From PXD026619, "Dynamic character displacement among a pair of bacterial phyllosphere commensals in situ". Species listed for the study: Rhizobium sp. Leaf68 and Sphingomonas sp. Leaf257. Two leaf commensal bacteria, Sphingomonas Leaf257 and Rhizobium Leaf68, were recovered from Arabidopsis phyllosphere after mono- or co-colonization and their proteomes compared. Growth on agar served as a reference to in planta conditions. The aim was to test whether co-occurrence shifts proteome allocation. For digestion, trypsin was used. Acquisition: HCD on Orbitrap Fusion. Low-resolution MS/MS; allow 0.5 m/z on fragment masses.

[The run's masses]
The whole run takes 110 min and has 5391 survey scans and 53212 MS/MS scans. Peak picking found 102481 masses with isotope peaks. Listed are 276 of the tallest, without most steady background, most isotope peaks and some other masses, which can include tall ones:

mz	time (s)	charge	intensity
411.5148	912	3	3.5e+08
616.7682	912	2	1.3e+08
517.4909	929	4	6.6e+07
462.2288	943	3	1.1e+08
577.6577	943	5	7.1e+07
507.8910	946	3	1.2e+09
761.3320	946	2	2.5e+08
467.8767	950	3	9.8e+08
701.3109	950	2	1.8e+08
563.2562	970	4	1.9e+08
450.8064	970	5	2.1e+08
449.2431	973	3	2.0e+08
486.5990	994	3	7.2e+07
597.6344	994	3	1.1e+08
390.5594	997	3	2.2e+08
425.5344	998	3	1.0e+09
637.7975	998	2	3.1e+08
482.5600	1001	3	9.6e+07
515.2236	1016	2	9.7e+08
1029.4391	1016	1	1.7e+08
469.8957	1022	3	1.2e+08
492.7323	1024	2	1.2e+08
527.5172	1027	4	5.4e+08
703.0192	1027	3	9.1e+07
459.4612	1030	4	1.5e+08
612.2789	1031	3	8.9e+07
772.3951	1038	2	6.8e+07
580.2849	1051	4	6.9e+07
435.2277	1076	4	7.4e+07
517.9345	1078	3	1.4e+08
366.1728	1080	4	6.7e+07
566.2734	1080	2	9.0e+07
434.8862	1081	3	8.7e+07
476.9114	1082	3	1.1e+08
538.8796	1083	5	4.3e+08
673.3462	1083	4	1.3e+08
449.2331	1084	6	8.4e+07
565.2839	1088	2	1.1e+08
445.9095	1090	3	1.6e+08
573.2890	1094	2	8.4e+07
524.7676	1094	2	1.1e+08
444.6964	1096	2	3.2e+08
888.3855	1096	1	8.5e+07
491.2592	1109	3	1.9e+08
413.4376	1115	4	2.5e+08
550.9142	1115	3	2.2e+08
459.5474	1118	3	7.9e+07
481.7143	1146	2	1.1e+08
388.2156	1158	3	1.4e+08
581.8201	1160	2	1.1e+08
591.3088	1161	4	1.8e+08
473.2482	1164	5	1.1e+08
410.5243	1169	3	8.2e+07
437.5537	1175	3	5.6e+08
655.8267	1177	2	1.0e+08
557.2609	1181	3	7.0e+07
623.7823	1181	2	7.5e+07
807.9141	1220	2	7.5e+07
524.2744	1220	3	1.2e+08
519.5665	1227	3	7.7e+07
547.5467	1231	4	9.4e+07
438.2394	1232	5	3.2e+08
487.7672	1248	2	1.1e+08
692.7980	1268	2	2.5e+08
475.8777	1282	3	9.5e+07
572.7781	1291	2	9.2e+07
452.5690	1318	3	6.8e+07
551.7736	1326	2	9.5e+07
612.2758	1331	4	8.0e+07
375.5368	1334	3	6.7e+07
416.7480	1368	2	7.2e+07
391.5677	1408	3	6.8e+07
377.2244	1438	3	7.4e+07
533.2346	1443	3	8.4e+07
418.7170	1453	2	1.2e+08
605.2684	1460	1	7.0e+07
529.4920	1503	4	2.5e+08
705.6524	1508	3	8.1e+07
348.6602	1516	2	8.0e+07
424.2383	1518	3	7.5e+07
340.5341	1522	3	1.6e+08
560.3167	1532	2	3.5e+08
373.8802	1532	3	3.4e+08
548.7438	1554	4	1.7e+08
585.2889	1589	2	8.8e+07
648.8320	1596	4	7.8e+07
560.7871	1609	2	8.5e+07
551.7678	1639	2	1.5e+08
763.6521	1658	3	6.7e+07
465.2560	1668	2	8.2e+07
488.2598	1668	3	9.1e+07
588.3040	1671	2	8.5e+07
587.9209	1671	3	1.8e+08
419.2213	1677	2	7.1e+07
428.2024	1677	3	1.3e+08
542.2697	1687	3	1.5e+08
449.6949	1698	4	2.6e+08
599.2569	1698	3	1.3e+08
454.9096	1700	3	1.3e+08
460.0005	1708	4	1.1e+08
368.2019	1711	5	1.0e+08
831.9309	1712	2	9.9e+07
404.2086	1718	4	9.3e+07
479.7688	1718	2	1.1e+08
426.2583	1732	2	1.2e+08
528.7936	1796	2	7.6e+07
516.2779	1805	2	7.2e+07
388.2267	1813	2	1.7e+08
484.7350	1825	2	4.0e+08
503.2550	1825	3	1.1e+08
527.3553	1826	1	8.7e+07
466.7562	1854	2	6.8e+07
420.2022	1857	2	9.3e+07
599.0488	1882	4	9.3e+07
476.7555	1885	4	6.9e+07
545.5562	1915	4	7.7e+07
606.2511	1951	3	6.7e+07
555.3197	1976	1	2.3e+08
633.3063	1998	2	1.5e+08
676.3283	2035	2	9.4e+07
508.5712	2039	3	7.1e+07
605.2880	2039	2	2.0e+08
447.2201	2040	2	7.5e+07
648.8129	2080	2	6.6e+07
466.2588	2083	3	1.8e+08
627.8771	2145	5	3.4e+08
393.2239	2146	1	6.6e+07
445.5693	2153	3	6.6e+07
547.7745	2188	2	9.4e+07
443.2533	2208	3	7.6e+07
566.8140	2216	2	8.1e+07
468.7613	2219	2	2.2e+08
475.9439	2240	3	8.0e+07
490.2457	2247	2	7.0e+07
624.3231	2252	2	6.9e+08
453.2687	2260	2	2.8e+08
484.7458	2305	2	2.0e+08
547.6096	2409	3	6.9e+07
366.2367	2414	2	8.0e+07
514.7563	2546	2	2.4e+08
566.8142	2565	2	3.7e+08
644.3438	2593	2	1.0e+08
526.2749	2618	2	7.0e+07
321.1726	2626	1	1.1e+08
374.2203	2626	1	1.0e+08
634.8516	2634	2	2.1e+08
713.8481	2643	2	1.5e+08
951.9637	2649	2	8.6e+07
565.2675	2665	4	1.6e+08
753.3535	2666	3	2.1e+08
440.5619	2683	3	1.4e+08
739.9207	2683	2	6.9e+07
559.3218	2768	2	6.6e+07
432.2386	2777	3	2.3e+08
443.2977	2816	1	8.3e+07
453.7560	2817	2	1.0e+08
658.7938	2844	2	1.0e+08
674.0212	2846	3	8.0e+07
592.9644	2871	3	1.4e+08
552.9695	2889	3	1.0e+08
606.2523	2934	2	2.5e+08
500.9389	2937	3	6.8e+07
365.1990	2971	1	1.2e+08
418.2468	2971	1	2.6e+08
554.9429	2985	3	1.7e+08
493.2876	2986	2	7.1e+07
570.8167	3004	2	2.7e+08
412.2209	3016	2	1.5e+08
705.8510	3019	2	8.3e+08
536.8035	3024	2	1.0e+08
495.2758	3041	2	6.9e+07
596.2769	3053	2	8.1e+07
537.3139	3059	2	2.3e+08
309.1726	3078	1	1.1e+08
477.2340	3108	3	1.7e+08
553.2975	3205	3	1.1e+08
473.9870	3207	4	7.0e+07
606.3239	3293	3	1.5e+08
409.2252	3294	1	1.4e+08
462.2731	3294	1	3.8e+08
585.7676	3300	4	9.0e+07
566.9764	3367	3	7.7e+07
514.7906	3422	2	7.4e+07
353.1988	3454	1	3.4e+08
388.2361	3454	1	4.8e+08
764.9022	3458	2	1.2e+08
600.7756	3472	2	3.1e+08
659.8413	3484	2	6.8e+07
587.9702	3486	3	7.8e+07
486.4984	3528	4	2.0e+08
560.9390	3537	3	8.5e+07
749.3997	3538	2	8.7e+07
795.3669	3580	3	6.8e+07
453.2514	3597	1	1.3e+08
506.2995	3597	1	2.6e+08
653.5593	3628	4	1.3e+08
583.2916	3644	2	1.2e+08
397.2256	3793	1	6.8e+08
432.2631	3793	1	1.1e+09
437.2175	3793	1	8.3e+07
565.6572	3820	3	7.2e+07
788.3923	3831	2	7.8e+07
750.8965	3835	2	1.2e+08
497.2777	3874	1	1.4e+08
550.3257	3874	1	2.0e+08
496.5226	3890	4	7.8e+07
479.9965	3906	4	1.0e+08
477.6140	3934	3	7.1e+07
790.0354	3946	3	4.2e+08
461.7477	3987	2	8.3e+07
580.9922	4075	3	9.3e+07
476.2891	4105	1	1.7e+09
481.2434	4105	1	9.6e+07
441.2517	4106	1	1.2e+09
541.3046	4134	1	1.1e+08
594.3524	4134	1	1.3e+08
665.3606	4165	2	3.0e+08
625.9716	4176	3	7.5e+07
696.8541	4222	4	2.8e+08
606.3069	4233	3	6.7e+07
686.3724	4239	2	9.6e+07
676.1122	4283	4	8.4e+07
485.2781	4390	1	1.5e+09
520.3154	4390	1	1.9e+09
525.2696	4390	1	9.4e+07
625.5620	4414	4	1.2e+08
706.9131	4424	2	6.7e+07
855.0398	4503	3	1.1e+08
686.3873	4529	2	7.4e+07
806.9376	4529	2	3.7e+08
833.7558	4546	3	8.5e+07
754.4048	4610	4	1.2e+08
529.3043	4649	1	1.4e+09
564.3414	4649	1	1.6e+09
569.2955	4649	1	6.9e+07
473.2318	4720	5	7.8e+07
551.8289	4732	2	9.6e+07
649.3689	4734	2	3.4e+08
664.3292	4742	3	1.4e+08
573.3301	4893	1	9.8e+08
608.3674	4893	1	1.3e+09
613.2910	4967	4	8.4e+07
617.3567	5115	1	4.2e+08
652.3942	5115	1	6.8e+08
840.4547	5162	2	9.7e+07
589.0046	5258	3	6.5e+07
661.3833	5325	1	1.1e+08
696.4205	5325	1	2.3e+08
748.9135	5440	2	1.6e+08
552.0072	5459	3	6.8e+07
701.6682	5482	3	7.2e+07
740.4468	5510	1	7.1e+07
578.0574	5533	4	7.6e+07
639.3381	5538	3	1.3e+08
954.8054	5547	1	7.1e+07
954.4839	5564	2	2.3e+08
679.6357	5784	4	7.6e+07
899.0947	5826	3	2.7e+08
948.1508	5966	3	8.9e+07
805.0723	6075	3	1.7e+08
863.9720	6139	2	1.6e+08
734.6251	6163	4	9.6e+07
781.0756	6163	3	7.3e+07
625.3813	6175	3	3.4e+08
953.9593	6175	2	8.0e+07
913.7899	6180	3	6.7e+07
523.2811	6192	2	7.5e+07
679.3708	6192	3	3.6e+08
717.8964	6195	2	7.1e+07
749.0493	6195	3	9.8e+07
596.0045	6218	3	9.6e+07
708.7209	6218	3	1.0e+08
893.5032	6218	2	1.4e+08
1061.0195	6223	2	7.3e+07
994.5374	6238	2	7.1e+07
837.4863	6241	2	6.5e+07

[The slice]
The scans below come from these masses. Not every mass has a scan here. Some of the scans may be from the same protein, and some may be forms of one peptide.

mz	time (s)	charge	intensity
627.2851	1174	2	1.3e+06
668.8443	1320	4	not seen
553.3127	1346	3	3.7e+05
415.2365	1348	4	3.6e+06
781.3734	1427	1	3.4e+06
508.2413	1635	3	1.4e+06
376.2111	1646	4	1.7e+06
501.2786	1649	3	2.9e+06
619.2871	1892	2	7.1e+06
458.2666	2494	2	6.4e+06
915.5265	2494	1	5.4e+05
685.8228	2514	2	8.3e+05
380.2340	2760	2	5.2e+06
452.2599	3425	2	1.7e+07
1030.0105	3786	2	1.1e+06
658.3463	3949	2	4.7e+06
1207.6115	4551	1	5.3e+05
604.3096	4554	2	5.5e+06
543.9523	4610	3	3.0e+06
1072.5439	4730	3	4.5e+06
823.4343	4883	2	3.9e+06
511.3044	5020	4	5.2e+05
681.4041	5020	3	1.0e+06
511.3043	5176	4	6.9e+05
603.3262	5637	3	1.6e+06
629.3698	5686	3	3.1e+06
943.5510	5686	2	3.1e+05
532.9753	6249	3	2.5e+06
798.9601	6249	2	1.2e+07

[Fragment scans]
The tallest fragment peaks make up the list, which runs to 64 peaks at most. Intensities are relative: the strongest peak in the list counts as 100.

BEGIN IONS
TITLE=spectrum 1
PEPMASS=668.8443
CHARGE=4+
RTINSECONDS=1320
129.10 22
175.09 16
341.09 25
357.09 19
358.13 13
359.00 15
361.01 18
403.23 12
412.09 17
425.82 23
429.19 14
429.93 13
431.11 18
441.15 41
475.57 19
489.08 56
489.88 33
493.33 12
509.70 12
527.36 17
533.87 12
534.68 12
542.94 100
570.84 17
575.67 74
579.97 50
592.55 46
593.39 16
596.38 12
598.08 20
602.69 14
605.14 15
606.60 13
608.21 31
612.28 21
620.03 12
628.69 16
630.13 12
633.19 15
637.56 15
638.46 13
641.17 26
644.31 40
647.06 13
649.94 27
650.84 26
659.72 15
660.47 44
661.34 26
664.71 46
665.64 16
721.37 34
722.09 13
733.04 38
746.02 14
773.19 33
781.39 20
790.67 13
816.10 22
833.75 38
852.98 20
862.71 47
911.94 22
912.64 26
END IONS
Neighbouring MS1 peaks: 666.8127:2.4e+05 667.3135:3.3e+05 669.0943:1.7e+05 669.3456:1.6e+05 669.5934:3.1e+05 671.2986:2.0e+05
Proposed sequence: not identified

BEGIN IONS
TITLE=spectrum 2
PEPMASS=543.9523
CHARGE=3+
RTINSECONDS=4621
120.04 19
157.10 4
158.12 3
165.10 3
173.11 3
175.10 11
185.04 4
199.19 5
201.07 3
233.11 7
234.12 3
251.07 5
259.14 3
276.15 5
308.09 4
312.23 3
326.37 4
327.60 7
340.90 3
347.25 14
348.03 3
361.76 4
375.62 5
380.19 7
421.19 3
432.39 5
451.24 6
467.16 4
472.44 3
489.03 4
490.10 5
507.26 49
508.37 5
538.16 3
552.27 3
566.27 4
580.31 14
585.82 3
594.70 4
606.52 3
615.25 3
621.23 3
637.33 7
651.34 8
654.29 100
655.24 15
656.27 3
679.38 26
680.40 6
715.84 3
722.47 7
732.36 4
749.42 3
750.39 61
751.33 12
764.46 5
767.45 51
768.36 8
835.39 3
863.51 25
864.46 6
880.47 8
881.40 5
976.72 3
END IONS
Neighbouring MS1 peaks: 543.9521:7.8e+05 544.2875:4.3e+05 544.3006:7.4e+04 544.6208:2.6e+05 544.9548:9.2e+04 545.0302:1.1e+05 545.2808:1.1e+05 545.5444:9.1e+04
Proposed sequence: LHEAEVAILFC(cam)ATR - secure, 99%
From: DEAD/DEAH box helicase (N4G62_11315, A0ABU5LRQ4, Sphingomonas sanguinis)
Ions assigned: 175.10 y1, 276.15 y2, 347.25 y3, 507.26 y4, 654.29 y5, 767.45 y6, 880.47 y7, 251.07 b2, 380.19 b3, 451.24 b4, 580.31 b5, 679.38 b6, 750.39 b7, 863.51 b8, 157.10 y1-H2O, 259.14 y2-NH3, 637.33 y5-NH3, 749.42 y6-H2O, 233.11 b2-H2O, 732.36 b7-H2O, 651.34 a6, 120.04 F immonium, 508.37 y4 iso1, 655.24 y5 iso1, 680.40 b6 iso1, 751.33 b7 iso1, 768.36 y6 iso1, 864.46 b8 iso1, 881.40 y7 iso1

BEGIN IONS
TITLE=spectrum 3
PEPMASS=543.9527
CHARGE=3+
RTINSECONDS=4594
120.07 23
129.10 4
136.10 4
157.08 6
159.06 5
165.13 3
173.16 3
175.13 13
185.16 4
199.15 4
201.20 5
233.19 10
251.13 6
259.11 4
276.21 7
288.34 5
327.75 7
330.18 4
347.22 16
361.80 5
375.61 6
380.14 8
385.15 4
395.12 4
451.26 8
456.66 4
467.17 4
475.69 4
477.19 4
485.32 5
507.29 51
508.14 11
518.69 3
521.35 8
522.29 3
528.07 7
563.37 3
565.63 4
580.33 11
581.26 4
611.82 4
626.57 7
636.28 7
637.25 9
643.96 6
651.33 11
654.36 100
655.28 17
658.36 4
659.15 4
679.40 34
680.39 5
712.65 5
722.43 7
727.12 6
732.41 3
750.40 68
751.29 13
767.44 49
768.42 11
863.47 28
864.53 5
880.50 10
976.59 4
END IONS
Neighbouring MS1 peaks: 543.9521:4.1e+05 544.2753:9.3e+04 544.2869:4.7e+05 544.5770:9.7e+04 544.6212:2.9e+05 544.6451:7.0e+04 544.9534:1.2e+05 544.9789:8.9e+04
The same precursor as scan 2 and at about the same time. Shared peaks include that scan's b8, y1, y2, y3, y4, y5, y6 and y7.
Proposed sequence: LHEAEVAILFC(cam)ATR - secure, 99%
From: DEAD/DEAH box helicase (N4G62_11315, A0ABU5LRQ4, Sphingomonas sanguinis)
Ions assigned: 175.13 y1, 276.21 y2, 347.22 y3, 507.29 y4, 654.36 y5, 767.44 y6, 880.50 y7, 251.13 b2, 380.14 b3, 451.26 b4, 580.33 b5, 679.40 b6, 750.40 b7, 863.47 b8, 976.59 b9, 157.08 y1-H2O, 330.18 y3-NH3, 636.28 y5-H2O, 637.25 y5-NH3, 233.19 b2-H2O, 732.41 b7-H2O, 651.33 a6, 120.07 F immonium, 508.14 y4 iso1, 581.26 b5 iso1, 655.28 y5 iso1, 680.39 b6 iso1, 751.29 b7 iso1, 768.42 y6 iso1, 864.53 b8 iso1

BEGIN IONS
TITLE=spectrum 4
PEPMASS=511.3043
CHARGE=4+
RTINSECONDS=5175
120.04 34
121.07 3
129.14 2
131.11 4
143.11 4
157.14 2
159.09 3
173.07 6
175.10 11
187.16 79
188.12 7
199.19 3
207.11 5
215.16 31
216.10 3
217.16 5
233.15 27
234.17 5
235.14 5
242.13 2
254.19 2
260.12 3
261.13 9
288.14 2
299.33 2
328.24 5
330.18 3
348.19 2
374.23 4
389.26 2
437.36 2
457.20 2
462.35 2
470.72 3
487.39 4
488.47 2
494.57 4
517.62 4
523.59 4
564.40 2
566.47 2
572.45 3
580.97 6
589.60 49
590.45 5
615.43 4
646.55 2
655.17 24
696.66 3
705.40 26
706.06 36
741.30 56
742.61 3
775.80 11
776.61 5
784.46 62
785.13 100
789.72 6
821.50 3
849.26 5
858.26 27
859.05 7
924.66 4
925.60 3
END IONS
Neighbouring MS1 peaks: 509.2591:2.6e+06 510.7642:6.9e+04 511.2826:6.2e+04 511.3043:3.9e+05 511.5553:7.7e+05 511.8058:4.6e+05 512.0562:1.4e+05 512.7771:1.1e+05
Proposed sequence: TLLFSATMPRPIVQLAKR - secure, 99%
From: DEAD/DEAH box helicase (N4G62_11315, A0ABU5LRQ4, Sphingomonas sanguinis)
Ions assigned: 175.10 y1, 374.23 y3, 487.39 y4, 924.66 y8, 589.60 y10++, 655.17 y11++, 741.30 y13++, 784.46 y14++, 858.26 y15++, 215.16 b2, 328.24 b3, 157.14 y1-H2O, 187.16 a2, 705.40 y12++ or b13-H2O++, 775.80 y14-H2O++ or y14-NH3++, 120.04 F immonium, 925.60 y8 iso1

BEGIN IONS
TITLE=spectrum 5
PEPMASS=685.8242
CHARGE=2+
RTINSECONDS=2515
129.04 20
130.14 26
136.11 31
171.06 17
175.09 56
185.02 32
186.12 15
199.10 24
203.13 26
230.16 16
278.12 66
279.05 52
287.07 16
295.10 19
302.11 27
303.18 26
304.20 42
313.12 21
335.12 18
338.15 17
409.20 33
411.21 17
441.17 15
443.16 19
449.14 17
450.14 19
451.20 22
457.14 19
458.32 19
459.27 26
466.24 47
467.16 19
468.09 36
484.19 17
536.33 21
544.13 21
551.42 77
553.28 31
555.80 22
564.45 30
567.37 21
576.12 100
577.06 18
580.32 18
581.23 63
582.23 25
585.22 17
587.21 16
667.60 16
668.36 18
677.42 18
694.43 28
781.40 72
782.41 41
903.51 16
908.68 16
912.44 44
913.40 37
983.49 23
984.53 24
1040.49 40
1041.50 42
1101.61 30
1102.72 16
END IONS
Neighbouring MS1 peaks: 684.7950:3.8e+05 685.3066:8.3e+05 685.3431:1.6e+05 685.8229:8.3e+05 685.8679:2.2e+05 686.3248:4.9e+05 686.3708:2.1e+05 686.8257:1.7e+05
Proposed sequence: TTQGAMSLDQYR - secure, 99%
From: Alkyl hydroperoxide reductase C (HKX05_19370, A0A7Y7UU19, Sphingomonas sanguinis)
Ions assigned: 338.15 y2, 466.24 y3, 581.23 y4, 694.43 y5, 781.40 y6, 912.44 y7, 983.49 y8, 1040.49 y9, 203.13 b2, 459.27 b5, 185.02 b2-H2O, 313.12 b3-H2O, 441.17 b5-H2O, 175.09 y1 or a2, 136.11 Y immonium, 467.16 y3 iso1, 582.23 y4 iso1, 782.41 y6 iso1

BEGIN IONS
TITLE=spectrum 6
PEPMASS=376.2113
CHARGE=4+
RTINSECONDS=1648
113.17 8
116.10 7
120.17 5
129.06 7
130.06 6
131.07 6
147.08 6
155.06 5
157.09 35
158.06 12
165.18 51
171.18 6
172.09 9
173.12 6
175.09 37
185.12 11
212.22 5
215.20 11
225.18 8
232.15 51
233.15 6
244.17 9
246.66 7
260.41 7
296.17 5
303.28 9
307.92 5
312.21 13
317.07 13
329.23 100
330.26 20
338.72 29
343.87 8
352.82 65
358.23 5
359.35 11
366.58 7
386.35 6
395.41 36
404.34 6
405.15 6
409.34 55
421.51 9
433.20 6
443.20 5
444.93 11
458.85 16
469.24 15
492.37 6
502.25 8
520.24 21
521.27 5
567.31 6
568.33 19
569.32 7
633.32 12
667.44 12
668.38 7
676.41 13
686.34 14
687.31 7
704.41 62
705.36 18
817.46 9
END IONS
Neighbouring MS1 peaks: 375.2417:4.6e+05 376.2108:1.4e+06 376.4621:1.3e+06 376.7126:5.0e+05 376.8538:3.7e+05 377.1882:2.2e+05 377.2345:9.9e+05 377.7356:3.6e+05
Proposed sequence: ALSHGTHIVVGTPGR - secure, 99%
From: DEAD/DEAH box helicase (N4G62_11315, A0ABU5LRQ4, Sphingomonas sanguinis)
Ions assigned: 175.09 y1, 232.15 y2, 329.23 y3, 165.18 y3++, 185.12 b2, 567.31 b6, 704.41 b7, 352.82 b7++, 817.46 b8, 458.85 b9++, 312.21 y3-NH3, 469.24 y5-H2O, 568.33 y6-H2O, 667.44 y7-H2O, 686.34 b7-H2O, 157.09 y1-H2O or a2, 244.17 a3 or y5++, 409.34 b8++ or b4, 687.31 b7-H2O iso1, 705.36 b7 iso1

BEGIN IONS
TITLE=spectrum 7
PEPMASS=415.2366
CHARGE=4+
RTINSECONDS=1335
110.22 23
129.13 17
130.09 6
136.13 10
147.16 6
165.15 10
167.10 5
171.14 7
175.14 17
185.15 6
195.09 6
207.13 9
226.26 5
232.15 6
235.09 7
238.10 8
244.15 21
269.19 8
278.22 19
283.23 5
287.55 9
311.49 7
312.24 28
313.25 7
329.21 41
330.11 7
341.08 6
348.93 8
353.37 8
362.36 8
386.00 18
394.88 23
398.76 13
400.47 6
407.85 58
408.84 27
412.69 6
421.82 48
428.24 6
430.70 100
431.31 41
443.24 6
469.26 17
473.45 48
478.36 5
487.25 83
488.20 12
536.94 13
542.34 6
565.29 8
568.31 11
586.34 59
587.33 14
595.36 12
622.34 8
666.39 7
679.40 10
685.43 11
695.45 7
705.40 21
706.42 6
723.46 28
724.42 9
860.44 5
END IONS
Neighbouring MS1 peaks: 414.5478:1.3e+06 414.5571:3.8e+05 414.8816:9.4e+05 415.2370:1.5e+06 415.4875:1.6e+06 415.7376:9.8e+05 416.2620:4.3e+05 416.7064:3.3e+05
Against scan 6, the neutral mass is about 156.10 Da heavier. The peaks in common include scan 6's y1, y2, y3 and y3++. Moved by the same mass, divided by the ion's charge: scan 6's b6 to 723.46 (b7 here), b7 to 860.44 (b8 here), b7++ to 430.70 (b8++ here), b9++ to 536.94 (b10++ here).
Proposed sequence: RALSHGTHIVVGTPGR - secure, 99%
From: DEAD/DEAH box helicase (N4G62_11315, A0ABU5LRQ4, Sphingomonas sanguinis)
Ions assigned: 175.14 y1, 232.15 y2, 329.21 y3, 165.15 y3++, 487.25 y5, 244.15 y5++, 586.34 y6, 685.43 y7, 171.14 b3++, 428.24 b4, 565.29 b5, 283.23 b5++, 622.34 b6, 723.46 b7, 362.36 b7++, 860.44 b8, 430.70 b8++, 287.55 b8+++, 536.94 b10++, 469.26 y5-H2O, 568.31 y6-H2O, 421.82 b8-H2O++, 129.13 a1, 695.45 a7, 110.22 H immonium, 488.20 y5 iso1, 587.33 y6 iso1, 724.42 b7 iso1

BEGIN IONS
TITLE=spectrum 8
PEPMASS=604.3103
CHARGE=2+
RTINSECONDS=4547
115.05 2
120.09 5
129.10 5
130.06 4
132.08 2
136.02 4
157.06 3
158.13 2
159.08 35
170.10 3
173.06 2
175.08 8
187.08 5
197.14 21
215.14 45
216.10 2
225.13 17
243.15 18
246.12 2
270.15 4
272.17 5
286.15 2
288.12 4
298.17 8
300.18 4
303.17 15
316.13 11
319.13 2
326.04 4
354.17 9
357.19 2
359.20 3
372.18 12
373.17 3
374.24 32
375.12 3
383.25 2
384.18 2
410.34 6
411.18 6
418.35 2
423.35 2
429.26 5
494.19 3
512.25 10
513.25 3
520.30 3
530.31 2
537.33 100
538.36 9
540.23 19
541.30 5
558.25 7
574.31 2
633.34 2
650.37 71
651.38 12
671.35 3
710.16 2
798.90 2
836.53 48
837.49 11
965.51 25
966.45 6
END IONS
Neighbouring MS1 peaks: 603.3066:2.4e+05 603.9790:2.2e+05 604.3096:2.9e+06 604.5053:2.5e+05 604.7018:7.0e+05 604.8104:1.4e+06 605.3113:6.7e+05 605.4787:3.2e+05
Proposed sequence: ELEWLYAGAR - secure, 99%
From: DEAD/DEAH box helicase (N4G62_11315, A0ABU5LRQ4, Sphingomonas sanguinis)
Ions assigned: 175.08 y1, 246.12 y2, 303.17 y3, 374.24 y4, 537.33 y5, 650.37 y6, 836.53 y7, 965.51 y8, 243.15 b2, 372.18 b3, 558.25 b4, 671.35 b5, 157.06 y1-H2O, 286.15 y3-NH3, 357.19 y4-NH3, 520.30 y5-NH3, 633.34 y6-NH3, 225.13 b2-H2O, 354.17 b3-H2O, 540.23 b4-H2O, 215.14 a2, 530.31 a4, 136.02 Y immonium, 159.08 W immonium, 373.17 b3 iso1, 375.12 y4 iso1, 538.36 y5 iso1, 541.30 b4-H2O iso1, 651.38 y6 iso1, 837.49 y7 iso1, 966.45 y8 iso1

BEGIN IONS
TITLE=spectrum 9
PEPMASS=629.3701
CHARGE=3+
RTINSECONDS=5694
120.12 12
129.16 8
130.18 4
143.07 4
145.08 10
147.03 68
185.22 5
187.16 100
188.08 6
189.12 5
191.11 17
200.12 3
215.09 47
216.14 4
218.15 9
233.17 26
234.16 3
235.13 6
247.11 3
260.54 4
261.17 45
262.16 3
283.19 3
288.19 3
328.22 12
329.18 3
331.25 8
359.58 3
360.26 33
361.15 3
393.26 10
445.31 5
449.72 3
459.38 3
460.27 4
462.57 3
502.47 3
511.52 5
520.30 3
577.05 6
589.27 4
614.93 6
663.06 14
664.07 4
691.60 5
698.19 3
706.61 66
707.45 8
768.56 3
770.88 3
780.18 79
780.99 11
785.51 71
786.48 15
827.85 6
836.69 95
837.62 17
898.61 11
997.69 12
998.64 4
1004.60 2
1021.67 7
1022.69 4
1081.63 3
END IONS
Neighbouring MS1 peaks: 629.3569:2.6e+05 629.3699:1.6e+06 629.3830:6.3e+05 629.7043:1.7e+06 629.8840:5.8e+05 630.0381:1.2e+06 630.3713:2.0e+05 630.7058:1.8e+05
Against scan 4, this peptide measures about 156.10 Da lighter. The peaks in common include that scan's b2 and b3. Moved by the same mass, divided by the ion's charge: scan 4's y3 to 218.15 (y2 here), y4 to 331.25 (y3 here), y8 to 768.56 (y7 here), y10++ to 511.52 (y9++ here), y11++ to 577.05 (y10++ here).
Proposed sequence: TLLFSATMPRPIVQLAK - secure, 99%
From: DEAD/DEAH box helicase (N4G62_11315, A0ABU5LRQ4, Sphingomonas sanguinis)
Ions assigned: 147.03 y1, 218.15 y2, 331.25 y3, 459.38 y4, 768.56 y7, 1021.67 y9, 511.52 y9++, 577.05 y10++, 663.06 y12++, 706.61 y13++, 780.18 y14++, 836.69 y15++, 215.09 b2, 328.22 b3, 129.16 y1-H2O, 200.12 y2-H2O, 1004.60 y9-NH3, 187.16 a2, 120.12 F immonium, 1022.69 y9 iso1

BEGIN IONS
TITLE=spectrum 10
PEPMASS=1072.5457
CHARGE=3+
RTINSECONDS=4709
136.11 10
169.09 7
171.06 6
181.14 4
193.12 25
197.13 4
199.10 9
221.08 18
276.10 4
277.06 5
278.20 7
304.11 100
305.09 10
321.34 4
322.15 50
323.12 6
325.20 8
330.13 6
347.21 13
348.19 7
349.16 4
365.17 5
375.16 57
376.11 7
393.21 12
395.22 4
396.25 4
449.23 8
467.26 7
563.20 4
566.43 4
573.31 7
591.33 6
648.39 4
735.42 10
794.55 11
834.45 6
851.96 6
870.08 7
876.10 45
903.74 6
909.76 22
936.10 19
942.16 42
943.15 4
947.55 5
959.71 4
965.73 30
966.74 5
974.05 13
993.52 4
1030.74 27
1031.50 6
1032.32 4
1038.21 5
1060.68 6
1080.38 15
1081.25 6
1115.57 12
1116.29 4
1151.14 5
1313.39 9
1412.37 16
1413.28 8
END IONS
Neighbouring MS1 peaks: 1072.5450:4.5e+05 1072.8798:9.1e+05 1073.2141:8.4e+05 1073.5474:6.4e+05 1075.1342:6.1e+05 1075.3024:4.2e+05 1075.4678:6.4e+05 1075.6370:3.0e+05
Proposed sequence: GYTAPTPVQAAVIEDDAQGRDLIVSAQTGSGK - secure, 99%
From: DEAD/DEAH box helicase (N4G62_11315, A0ABU5LRQ4, Sphingomonas sanguinis)
Ions assigned: 449.23 y5, 648.39 y7, 735.42 y8, 834.45 y9, 947.55 y10, 1060.68 y11, 794.55 y16++, 851.96 y17++, 974.05 y19++, 1030.74 y20++, 1080.38 y21++, 1115.57 y22++, 1151.14 y23++, 1313.39 y26++, 876.10 y26+++, 1412.37 y28++, 942.16 y28+++, 221.08 b2, 322.15 b3, 393.21 b4, 591.33 b6, 330.13 y4-H2O, 304.11 b3-H2O, 375.16 b4-H2O, 573.31 b6-H2O, 193.12 a2, 365.17 a4, 909.76 y18++ or y27+++, 965.73 y29+++ or y19-NH3++, 136.11 Y immonium, 376.11 b4-H2O iso1

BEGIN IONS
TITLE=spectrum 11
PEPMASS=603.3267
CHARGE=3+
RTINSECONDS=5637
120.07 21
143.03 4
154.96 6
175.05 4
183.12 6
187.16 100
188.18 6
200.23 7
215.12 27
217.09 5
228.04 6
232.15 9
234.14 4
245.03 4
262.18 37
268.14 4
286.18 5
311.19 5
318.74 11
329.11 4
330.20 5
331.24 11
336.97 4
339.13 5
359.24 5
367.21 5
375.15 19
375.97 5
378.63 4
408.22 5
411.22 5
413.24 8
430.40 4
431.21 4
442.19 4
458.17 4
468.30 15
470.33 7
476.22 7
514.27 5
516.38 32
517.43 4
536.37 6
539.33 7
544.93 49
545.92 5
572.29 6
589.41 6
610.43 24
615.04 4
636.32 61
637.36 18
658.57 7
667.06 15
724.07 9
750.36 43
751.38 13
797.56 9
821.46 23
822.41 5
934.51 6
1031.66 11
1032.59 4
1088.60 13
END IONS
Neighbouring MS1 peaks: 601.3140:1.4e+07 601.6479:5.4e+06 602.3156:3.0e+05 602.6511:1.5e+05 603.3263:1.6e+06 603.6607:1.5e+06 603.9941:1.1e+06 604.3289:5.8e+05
Proposed sequence: TIFNLMGPLANPAHVGR - secure, 99%
From: Anthranilate phosphoribosyltransferase (trpD, A0A7Y7QSH1, Sphingomonas sanguinis)
Ions assigned: 175.05 y1, 232.15 y2, 331.24 y3, 468.30 y4, 539.33 y5, 636.32 y6, 318.74 y6++, 750.36 y7, 821.46 y8, 411.22 y8++, 934.51 y9, 1031.66 y10, 516.38 y10++, 1088.60 y11, 544.93 y11++, 610.43 y12++, 667.06 y13++, 724.07 y14++, 797.56 y15++, 215.12 b2, 476.22 b4, 589.41 b5, 572.29 b5-NH3, 187.16 a2, 120.07 F immonium, 637.36 y6 iso1, 751.38 y7 iso1, 822.41 y8 iso1, 1032.59 y10 iso1

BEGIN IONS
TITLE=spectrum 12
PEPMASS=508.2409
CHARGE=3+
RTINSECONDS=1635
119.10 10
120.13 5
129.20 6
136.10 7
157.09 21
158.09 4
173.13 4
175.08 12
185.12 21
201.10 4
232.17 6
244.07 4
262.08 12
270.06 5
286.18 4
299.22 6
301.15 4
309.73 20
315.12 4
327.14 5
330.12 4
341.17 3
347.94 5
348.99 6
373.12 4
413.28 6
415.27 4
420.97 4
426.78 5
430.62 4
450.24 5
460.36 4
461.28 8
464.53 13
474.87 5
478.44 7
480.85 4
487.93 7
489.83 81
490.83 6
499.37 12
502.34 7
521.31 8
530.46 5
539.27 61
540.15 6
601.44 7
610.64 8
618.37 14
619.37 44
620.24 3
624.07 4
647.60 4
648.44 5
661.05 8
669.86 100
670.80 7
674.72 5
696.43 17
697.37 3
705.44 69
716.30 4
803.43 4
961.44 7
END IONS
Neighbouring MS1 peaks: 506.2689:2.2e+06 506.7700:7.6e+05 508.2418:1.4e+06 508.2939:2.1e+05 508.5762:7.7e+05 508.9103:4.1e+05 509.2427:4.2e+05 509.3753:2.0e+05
Proposed sequence: IATC(cam)VGGMDASRER - secure, 99%
From: DEAD/DEAH box helicase (N4G62_11315, A0ABU5LRQ4, Sphingomonas sanguinis)
Ions assigned: 175.08 y1, 460.36 y3, 618.37 y5, 309.73 y5++, 461.28 y8++, 489.83 y9++, 539.27 y10++, 619.37 y11++, 669.86 y12++, 705.44 y13++, 185.12 b2, 696.43 y13-H2O++, 157.09 a2 or y1-H2O, 610.64 b12++ or y11-H2O++

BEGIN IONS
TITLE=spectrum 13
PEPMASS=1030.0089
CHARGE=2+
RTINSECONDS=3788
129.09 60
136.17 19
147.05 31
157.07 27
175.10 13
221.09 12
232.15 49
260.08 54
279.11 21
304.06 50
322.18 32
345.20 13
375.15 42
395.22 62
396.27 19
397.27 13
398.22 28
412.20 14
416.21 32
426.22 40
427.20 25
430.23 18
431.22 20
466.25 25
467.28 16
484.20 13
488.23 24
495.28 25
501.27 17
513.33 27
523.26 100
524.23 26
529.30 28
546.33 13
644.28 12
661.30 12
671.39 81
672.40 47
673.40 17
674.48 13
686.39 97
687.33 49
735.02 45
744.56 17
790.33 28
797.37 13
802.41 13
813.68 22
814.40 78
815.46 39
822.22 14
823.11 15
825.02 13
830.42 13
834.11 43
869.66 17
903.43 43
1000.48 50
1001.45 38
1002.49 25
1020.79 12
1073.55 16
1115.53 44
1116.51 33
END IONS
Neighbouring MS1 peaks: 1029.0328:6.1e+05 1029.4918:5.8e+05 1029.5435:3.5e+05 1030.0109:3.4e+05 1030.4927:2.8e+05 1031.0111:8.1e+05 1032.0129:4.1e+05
Compared with scan 10, this peptide measures about 1156.61 Da lighter. Recurring here: that scan's b2 and b3. Moved by the same mass, divided by the ion's charge: that scan's y26++ to 735.02 (y14++ here), y28++ to 834.11 (y16++ here).
Proposed sequence: GYTAPTPVQAAVIEDDAQGR - secure, 99%
From: DEAD/DEAH box helicase (N4G62_11315, A0ABU5LRQ4, Sphingomonas sanguinis)
Ions assigned: 175.10 y1, 232.15 y2, 431.22 y4, 546.33 y5, 661.30 y6, 790.33 y7, 903.43 y8, 1073.55 y10, 686.39 y13++, 735.02 y14++, 834.11 y16++, 869.66 y17++, 221.09 b2, 322.18 b3, 157.07 y1-H2O, 529.30 y5-NH3, 644.28 y6-NH3, 304.06 b3-H2O, 375.15 b4-H2O, 136.17 Y immonium

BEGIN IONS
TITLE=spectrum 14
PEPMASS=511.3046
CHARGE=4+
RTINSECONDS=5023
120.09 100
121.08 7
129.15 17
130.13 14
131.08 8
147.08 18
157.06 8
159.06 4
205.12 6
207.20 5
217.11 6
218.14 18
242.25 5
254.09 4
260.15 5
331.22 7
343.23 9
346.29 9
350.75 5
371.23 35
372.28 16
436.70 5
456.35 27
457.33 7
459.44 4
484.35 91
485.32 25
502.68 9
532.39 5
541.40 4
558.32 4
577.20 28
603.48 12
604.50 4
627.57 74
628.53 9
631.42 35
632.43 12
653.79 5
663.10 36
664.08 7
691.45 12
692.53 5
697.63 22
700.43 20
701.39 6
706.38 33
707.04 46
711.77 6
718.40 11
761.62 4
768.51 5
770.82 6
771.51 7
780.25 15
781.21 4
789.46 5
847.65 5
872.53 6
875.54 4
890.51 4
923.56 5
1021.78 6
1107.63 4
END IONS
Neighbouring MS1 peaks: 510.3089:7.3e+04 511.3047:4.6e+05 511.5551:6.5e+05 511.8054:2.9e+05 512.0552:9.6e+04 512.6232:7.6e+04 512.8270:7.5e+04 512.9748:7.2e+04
Against scan 9, this peptide measures about 156.10 Da heavier. Shared peaks include that scan's y2, y3, y7, y9, y10++, y12++, y13++ and y14++. Shifted by that mass: scan 9's b2 to 371.23 (b3 here), b3 to 484.35 (b4 here).
Proposed sequence: RTLLFSATMPRPIVQLAK - secure, 99%
From: DEAD/DEAH box helicase (N4G62_11315, A0ABU5LRQ4, Sphingomonas sanguinis)
Ions assigned: 147.08 y1, 218.14 y2, 331.22 y3, 558.32 y5, 768.51 y7, 1021.78 y9, 577.20 y10++, 627.57 y11++, 663.10 y12++, 706.38 y13++, 780.25 y14++, 371.23 b3, 484.35 b4, 631.42 b5, 718.40 b6, 789.46 b7, 890.51 b8, 541.40 y5-NH3, 697.63 y13-H2O++, 700.43 b6-H2O, 872.53 b8-H2O, 129.15 a1, 343.23 a3, 456.35 a4, 120.09 F immonium, 485.32 b4 iso1, 632.43 b5 iso1

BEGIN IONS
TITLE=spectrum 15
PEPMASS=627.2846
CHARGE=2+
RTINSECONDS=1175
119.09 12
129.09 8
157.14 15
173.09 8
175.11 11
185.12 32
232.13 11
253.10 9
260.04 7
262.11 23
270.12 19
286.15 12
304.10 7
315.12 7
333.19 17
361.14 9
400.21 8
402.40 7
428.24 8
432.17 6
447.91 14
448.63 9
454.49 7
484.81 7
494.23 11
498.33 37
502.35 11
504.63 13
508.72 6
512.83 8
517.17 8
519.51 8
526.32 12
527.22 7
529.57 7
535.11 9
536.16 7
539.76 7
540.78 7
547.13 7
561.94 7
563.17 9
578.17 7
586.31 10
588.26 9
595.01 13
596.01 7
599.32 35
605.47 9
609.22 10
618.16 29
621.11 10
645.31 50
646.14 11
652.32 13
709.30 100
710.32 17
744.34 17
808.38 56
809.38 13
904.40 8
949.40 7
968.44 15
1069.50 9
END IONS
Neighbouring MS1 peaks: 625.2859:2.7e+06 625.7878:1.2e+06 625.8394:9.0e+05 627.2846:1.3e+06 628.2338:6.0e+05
Compared with scan 12, this peptide measures about 269.15 Da lighter. The peaks in common include scan 12's b2 and y1. Moved by the same mass, divided by the ion's charge: scan 12's y11++ to 484.81 (y9++ here).
Proposed sequence: IATC(cam)VGGM(ox)DASR - secure, 99%
From: DEAD/DEAH box helicase (N4G62_11315, A0ABU5LRQ4, Sphingomonas sanguinis)
Ions assigned: 175.11 y1, 262.11 y2, 333.19 y3, 652.32 y6, 709.30 y7, 808.38 y8, 968.44 y9, 484.81 y9++, 1069.50 y10, 185.12 b2, 286.15 b3, 315.12 y3-H2O, 578.17 y5-NH3, 428.24 b4-H2O, 157.14 a2 or y1-H2O, 618.16 p-H2O++, 710.32 y7 iso1, 809.38 y8 iso1

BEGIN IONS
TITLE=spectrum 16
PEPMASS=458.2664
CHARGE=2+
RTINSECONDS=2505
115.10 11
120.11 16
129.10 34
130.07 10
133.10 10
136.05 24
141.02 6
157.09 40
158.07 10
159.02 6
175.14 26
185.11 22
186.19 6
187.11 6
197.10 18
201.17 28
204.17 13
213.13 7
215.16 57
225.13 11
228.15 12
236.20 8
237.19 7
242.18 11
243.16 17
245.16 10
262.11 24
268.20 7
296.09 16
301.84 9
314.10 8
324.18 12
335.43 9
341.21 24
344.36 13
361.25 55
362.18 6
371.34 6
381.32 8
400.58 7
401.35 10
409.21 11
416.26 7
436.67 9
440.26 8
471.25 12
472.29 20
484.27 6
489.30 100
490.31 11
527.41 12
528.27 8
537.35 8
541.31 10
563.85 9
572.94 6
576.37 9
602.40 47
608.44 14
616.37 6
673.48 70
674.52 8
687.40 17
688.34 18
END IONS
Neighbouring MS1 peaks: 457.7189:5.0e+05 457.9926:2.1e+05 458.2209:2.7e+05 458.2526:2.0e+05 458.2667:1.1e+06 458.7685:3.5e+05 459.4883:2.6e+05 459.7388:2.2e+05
Proposed sequence: ELALQVSR - probable, 95%
From: DEAD/DEAH box helicase (N4G62_11315, A0ABU5LRQ4, Sphingomonas sanguinis)
Ions assigned: 175.14 y1, 262.11 y2, 361.25 y3, 489.30 y4, 602.40 y5, 301.84 y5++, 673.48 y6, 243.16 b2, 314.10 b3, 157.09 y1-H2O, 471.25 y4-H2O, 472.29 y4-NH3, 236.20 y4-H2O++, 225.13 b2-H2O, 296.09 b3-H2O, 409.21 b4-H2O, 537.35 b5-H2O, 215.16 a2, 245.16 y2-NH3 or y4++, 362.18 y3 iso1, 490.31 y4 iso1, 674.52 y6 iso1

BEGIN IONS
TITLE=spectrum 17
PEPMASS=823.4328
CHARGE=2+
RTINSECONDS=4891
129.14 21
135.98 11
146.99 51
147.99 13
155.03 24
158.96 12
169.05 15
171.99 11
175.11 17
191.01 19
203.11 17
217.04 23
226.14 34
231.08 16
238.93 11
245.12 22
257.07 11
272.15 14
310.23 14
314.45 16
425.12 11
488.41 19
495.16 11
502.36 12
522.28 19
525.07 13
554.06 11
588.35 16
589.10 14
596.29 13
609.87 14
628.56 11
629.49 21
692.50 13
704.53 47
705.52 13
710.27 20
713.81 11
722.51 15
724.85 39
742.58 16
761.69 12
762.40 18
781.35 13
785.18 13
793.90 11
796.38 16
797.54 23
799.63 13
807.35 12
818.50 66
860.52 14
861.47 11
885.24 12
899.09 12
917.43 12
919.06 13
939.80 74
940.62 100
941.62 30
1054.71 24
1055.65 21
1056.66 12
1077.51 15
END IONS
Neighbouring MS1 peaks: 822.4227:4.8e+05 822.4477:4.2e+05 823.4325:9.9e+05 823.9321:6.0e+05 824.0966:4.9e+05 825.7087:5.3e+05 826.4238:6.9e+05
Proposed sequence: no reliable match

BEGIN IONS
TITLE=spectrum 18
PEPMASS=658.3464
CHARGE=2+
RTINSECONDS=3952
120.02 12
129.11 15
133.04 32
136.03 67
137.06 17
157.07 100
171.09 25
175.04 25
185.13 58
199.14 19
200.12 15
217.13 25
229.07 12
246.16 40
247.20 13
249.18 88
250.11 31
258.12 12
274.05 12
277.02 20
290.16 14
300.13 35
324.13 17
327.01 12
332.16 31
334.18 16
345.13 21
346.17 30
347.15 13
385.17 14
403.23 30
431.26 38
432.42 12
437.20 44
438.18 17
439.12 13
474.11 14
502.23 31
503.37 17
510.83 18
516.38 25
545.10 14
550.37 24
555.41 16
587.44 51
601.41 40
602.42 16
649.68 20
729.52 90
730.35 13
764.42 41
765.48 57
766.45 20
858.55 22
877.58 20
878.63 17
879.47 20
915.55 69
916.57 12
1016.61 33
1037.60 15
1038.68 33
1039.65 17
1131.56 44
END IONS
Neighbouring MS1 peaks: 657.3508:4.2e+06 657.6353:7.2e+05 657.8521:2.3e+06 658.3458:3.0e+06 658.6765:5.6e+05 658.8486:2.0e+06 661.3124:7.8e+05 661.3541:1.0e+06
Proposed sequence: AIDTGEAAALLDR - secure, 99%
From: Anthranilate phosphoribosyltransferase (trpD, A0A7Y7QSH1, Sphingomonas sanguinis)
Ions assigned: 175.04 y1, 290.16 y2, 403.23 y3, 516.38 y4, 587.44 y5, 729.52 y7, 858.55 y8, 915.55 y9, 1016.61 y10, 1131.56 y11, 185.13 b2, 300.13 b3, 157.07 a2 or y1-H2O, 649.68 p-H2O++, 730.35 y7 iso1, 916.57 y9 iso1

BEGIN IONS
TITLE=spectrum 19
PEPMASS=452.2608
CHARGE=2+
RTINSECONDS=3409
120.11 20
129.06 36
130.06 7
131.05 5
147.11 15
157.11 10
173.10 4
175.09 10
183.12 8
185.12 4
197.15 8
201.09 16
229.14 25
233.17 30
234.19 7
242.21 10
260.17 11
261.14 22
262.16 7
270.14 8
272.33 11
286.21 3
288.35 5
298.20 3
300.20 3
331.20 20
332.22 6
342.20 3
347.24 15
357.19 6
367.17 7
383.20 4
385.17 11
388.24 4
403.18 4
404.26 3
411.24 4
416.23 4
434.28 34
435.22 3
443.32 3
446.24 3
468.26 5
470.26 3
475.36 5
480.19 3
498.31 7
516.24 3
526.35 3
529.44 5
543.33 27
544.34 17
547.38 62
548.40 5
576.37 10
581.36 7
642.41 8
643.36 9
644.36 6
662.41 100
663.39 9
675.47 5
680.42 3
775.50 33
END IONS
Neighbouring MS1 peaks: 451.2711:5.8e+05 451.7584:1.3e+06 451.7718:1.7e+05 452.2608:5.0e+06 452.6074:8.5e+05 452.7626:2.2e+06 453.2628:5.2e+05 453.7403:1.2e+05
Proposed sequence: GALDLSSLK - secure, 99%
From: DEAD/DEAH box helicase (N4G62_11315, A0ABU5LRQ4, Sphingomonas sanguinis)
Ions assigned: 147.11 y1, 260.17 y2, 347.24 y3, 434.28 y4, 547.38 y5, 662.41 y6, 775.50 y7, 388.24 y7++, 129.06 b2, 242.21 b3, 357.19 b4, 470.26 b5, 416.23 y4-H2O, 443.32 p-H2O++, 435.22 y4 iso1, 548.40 y5 iso1, 663.39 y6 iso1

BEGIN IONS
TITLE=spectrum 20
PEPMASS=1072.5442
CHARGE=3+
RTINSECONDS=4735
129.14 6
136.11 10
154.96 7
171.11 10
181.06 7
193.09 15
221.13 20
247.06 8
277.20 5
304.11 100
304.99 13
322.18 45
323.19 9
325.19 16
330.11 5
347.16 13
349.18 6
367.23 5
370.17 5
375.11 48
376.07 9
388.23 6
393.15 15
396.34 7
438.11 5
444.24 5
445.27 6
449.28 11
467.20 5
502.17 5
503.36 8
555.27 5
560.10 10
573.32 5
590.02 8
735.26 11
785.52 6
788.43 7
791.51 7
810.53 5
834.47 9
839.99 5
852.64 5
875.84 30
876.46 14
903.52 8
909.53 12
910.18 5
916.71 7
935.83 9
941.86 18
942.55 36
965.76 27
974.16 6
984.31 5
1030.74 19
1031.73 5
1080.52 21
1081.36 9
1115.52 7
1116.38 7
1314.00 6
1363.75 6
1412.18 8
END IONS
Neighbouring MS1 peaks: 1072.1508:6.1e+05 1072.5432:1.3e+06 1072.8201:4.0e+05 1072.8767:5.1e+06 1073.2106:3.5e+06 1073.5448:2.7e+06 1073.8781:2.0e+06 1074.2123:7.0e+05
Same precursor as scan 10 and at about the same time. The peaks in common include scan 10's y9, y19++, y20++, y21++, y22++, y26+++, y28++ and y28+++.
Proposed sequence: GYTAPTPVQAAVIEDDAQGRDLIVSAQTGSGK - probable, 90%
From: DEAD/DEAH box helicase (N4G62_11315, A0ABU5LRQ4, Sphingomonas sanguinis)
Ions assigned: 449.28 y5, 735.26 y8, 834.47 y9, 909.53 y18++, 974.16 y19++, 1030.74 y20++, 1080.52 y21++, 1115.52 y22++, 875.84 y26+++, 1363.75 y27++, 1412.18 y28++, 941.86 y28+++, 221.13 b2, 322.18 b3, 393.15 b4, 129.14 y1-H2O, 785.52 y16-H2O++, 304.11 b3-H2O, 375.11 b4-H2O, 573.32 b6-H2O, 193.09 a2, 965.76 y29+++ or y19-NH3++, 136.11 Y immonium, 376.07 b4-H2O iso1

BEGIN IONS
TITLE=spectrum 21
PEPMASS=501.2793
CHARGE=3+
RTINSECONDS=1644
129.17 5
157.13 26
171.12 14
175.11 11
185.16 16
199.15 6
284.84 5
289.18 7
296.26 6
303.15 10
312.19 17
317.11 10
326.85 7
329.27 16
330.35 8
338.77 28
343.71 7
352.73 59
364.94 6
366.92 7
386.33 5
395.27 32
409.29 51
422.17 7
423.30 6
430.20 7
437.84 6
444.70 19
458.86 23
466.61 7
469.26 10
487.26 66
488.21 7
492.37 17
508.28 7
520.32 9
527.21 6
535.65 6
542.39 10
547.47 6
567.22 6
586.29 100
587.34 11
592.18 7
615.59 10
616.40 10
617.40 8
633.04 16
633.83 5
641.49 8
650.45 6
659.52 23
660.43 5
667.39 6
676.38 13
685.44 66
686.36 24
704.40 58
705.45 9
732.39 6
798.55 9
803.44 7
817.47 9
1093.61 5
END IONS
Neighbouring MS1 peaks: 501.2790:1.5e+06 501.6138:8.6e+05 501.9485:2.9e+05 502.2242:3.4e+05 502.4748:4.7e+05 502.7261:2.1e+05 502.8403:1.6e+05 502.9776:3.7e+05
Same neutral mass as scan 6, in a different charge state and at about the same time. The peaks in common include that scan's b2, b6, b7, b7++, b8, b9++, y1 and y3.
Proposed sequence: ALSHGTHIVVGTPGR - secure, 99%
From: DEAD/DEAH box helicase (N4G62_11315, A0ABU5LRQ4, Sphingomonas sanguinis)
Ions assigned: 175.11 y1, 329.27 y3, 430.20 y4, 487.26 y5, 586.29 y6, 685.44 y7, 798.55 y8, 1093.61 y11, 547.47 y11++, 659.52 y13++, 185.16 b2, 567.22 b6, 704.40 b7, 352.73 b7++, 817.47 b8, 458.86 b9++, 508.28 b10++, 312.19 y3-NH3, 469.26 y5-H2O, 667.39 y7-H2O, 650.45 y13-H2O++, 157.13 a2 or y1-H2O, 409.29 b4 or b8++, 488.21 y5 iso1, 686.36 y7 iso1, 705.45 b7 iso1

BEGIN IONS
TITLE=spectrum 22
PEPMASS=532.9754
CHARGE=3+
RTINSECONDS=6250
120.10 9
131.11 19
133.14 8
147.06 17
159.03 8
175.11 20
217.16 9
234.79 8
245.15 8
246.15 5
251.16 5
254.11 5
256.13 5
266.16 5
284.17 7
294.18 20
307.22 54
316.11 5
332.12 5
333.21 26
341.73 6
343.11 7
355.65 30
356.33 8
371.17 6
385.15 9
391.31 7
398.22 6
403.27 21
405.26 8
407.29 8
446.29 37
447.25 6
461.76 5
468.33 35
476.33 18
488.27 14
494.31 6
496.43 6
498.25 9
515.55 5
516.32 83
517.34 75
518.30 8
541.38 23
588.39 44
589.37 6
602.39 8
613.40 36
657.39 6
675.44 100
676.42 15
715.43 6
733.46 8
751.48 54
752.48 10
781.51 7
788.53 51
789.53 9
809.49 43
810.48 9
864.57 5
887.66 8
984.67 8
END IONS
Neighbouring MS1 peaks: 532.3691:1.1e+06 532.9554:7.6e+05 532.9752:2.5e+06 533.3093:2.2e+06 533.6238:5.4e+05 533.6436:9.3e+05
Proposed sequence: PFSALPPVLSAALSAR - secure, 99%
From: DEAD/DEAH box helicase (N4G62_11315, A0ABU5LRQ4, Sphingomonas sanguinis)
Ions assigned: 175.11 y1, 333.21 y3, 446.29 y4, 517.34 y5, 588.39 y6, 675.44 y7, 788.53 y8, 887.66 y9, 984.67 y10, 245.15 b2, 332.12 b3, 403.27 b4, 516.32 b5, 613.40 b6, 307.22 b6++, 809.49 b8, 405.26 b8++, 461.76 b9++, 657.39 y7-H2O, 385.15 b4-H2O, 498.25 b5-H2O, 496.43 b10-H2O++, 217.16 a2, 488.27 a5, 120.10 F immonium, 447.25 y4 iso1, 518.30 y5 iso1, 589.37 y6 iso1, 789.53 y8 iso1, 810.48 b8 iso1

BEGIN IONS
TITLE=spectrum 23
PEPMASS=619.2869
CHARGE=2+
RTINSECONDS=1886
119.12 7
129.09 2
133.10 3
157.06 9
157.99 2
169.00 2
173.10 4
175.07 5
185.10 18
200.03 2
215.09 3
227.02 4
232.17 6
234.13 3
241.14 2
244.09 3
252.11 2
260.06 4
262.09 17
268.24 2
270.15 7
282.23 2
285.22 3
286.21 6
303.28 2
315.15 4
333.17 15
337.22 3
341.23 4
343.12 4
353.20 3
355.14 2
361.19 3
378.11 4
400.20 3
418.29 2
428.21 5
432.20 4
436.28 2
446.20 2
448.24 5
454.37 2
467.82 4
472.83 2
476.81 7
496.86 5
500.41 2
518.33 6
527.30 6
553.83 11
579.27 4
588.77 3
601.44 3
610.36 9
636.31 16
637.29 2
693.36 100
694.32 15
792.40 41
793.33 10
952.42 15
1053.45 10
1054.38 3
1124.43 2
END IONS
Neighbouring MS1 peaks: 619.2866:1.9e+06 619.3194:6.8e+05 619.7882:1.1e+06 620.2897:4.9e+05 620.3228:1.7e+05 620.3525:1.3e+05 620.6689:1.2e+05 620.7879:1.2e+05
Compared with scan 15, the neutral mass is about 16.00 Da lighter. Shared peaks include that scan's b2, b3, y1, y2 and y3. Moved by the same mass, divided by the ion's charge: that scan's y6 to 636.31, y7 to 693.36, y8 to 792.40, y9 to 952.42, y9++ to 476.81.
Proposed sequence: IATC(cam)VGGMDASR - secure, 99%
From: DEAD/DEAH box helicase (N4G62_11315, A0ABU5LRQ4, Sphingomonas sanguinis)
Ions assigned: 175.07 y1, 262.09 y2, 333.17 y3, 448.24 y4, 579.27 y5, 636.31 y6, 693.36 y7, 792.40 y8, 952.42 y9, 476.81 y9++, 1053.45 y10, 185.10 b2, 286.21 b3, 446.20 b4, 244.09 y2-H2O, 315.15 y3-H2O, 553.83 y11-H2O++, 268.24 b3-H2O, 428.21 b4-H2O, 527.30 b5-H2O, 418.29 a4, 157.06 a2 or y1-H2O, 610.36 p-H2O++, 637.29 y6 iso1, 694.32 y7 iso1, 793.33 y8 iso1, 1054.38 y10 iso1

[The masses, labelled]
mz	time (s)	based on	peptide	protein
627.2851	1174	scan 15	IATC(cam)VGGM(ox)DASR	DEAD/DEAH box helicase (A0ABU5LRQ4)
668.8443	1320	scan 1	unassigned	-
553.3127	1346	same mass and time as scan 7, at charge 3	RALSHGTHIVVGTPGR	DEAD/DEAH box helicase (A0ABU5LRQ4)
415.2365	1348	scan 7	RALSHGTHIVVGTPGR	DEAD/DEAH box helicase (A0ABU5LRQ4)
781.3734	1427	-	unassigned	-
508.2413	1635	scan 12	IATC(cam)VGGMDASRER	DEAD/DEAH box helicase (A0ABU5LRQ4)
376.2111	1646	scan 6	ALSHGTHIVVGTPGR	DEAD/DEAH box helicase (A0ABU5LRQ4)
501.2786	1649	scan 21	ALSHGTHIVVGTPGR	DEAD/DEAH box helicase (A0ABU5LRQ4)
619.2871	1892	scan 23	IATC(cam)VGGMDASR	DEAD/DEAH box helicase (A0ABU5LRQ4)
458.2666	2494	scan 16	ELALQVSR	DEAD/DEAH box helicase (A0ABU5LRQ4)
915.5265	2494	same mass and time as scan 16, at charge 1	ELALQVSR	DEAD/DEAH box helicase (A0ABU5LRQ4)
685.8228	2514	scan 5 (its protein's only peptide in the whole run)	TTQGAMSLDQYR	Alkyl hydroperoxide reductase C (A0A7Y7UU19) (rests on one peptide)
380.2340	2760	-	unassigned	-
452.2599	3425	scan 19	GALDLSSLK	DEAD/DEAH box helicase (A0ABU5LRQ4)
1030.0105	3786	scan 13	GYTAPTPVQAAVIEDDAQGR	DEAD/DEAH box helicase (A0ABU5LRQ4)
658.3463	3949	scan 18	AIDTGEAAALLDR	trpD
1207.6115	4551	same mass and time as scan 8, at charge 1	ELEWLYAGAR	DEAD/DEAH box helicase (A0ABU5LRQ4)
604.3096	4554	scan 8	ELEWLYAGAR	DEAD/DEAH box helicase (A0ABU5LRQ4)
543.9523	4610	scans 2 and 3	LHEAEVAILFC(cam)ATR	DEAD/DEAH box helicase (A0ABU5LRQ4)
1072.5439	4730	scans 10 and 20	GYTAPTPVQAAVIEDDAQGRDLIVSAQTGSGK	DEAD/DEAH box helicase (A0ABU5LRQ4)
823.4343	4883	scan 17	unassigned	-
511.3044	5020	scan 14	RTLLFSATMPRPIVQLAK	DEAD/DEAH box helicase (A0ABU5LRQ4)
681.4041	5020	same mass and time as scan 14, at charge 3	RTLLFSATMPRPIVQLAK	DEAD/DEAH box helicase (A0ABU5LRQ4)
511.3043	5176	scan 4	TLLFSATMPRPIVQLAKR	DEAD/DEAH box helicase (A0ABU5LRQ4)
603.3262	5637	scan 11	TIFNLMGPLANPAHVGR	trpD
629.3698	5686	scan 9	TLLFSATMPRPIVQLAK	DEAD/DEAH box helicase (A0ABU5LRQ4)
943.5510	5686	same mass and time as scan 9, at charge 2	TLLFSATMPRPIVQLAK	DEAD/DEAH box helicase (A0ABU5LRQ4)
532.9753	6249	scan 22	PFSALPPVLSAALSAR	DEAD/DEAH box helicase (A0ABU5LRQ4)
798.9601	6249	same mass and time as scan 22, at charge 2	PFSALPPVLSAALSAR	DEAD/DEAH box helicase (A0ABU5LRQ4)

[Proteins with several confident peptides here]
- Scans 2, 3, 4, 6, 7, 8, 9, 10, 12, 13, 14, 15, 16, 19, 20, 21, 22 and 23: 14 peptides of DEAD/DEAH box helicase (N4G62_11315, A0ABU5LRQ4, Sphingomonas sanguinis). These scans cover residues 2-49, 84-101, 104-133, 141-149, 180-198 and 240-253 of its 580 residues.
- Scans 11 and 18: 2 peptides of Anthranilate phosphoribosyltransferase (trpD, A0A7Y7QSH1, Sphingomonas sanguinis). These scans cover residues 171-187 and 314-326 of its 331 residues.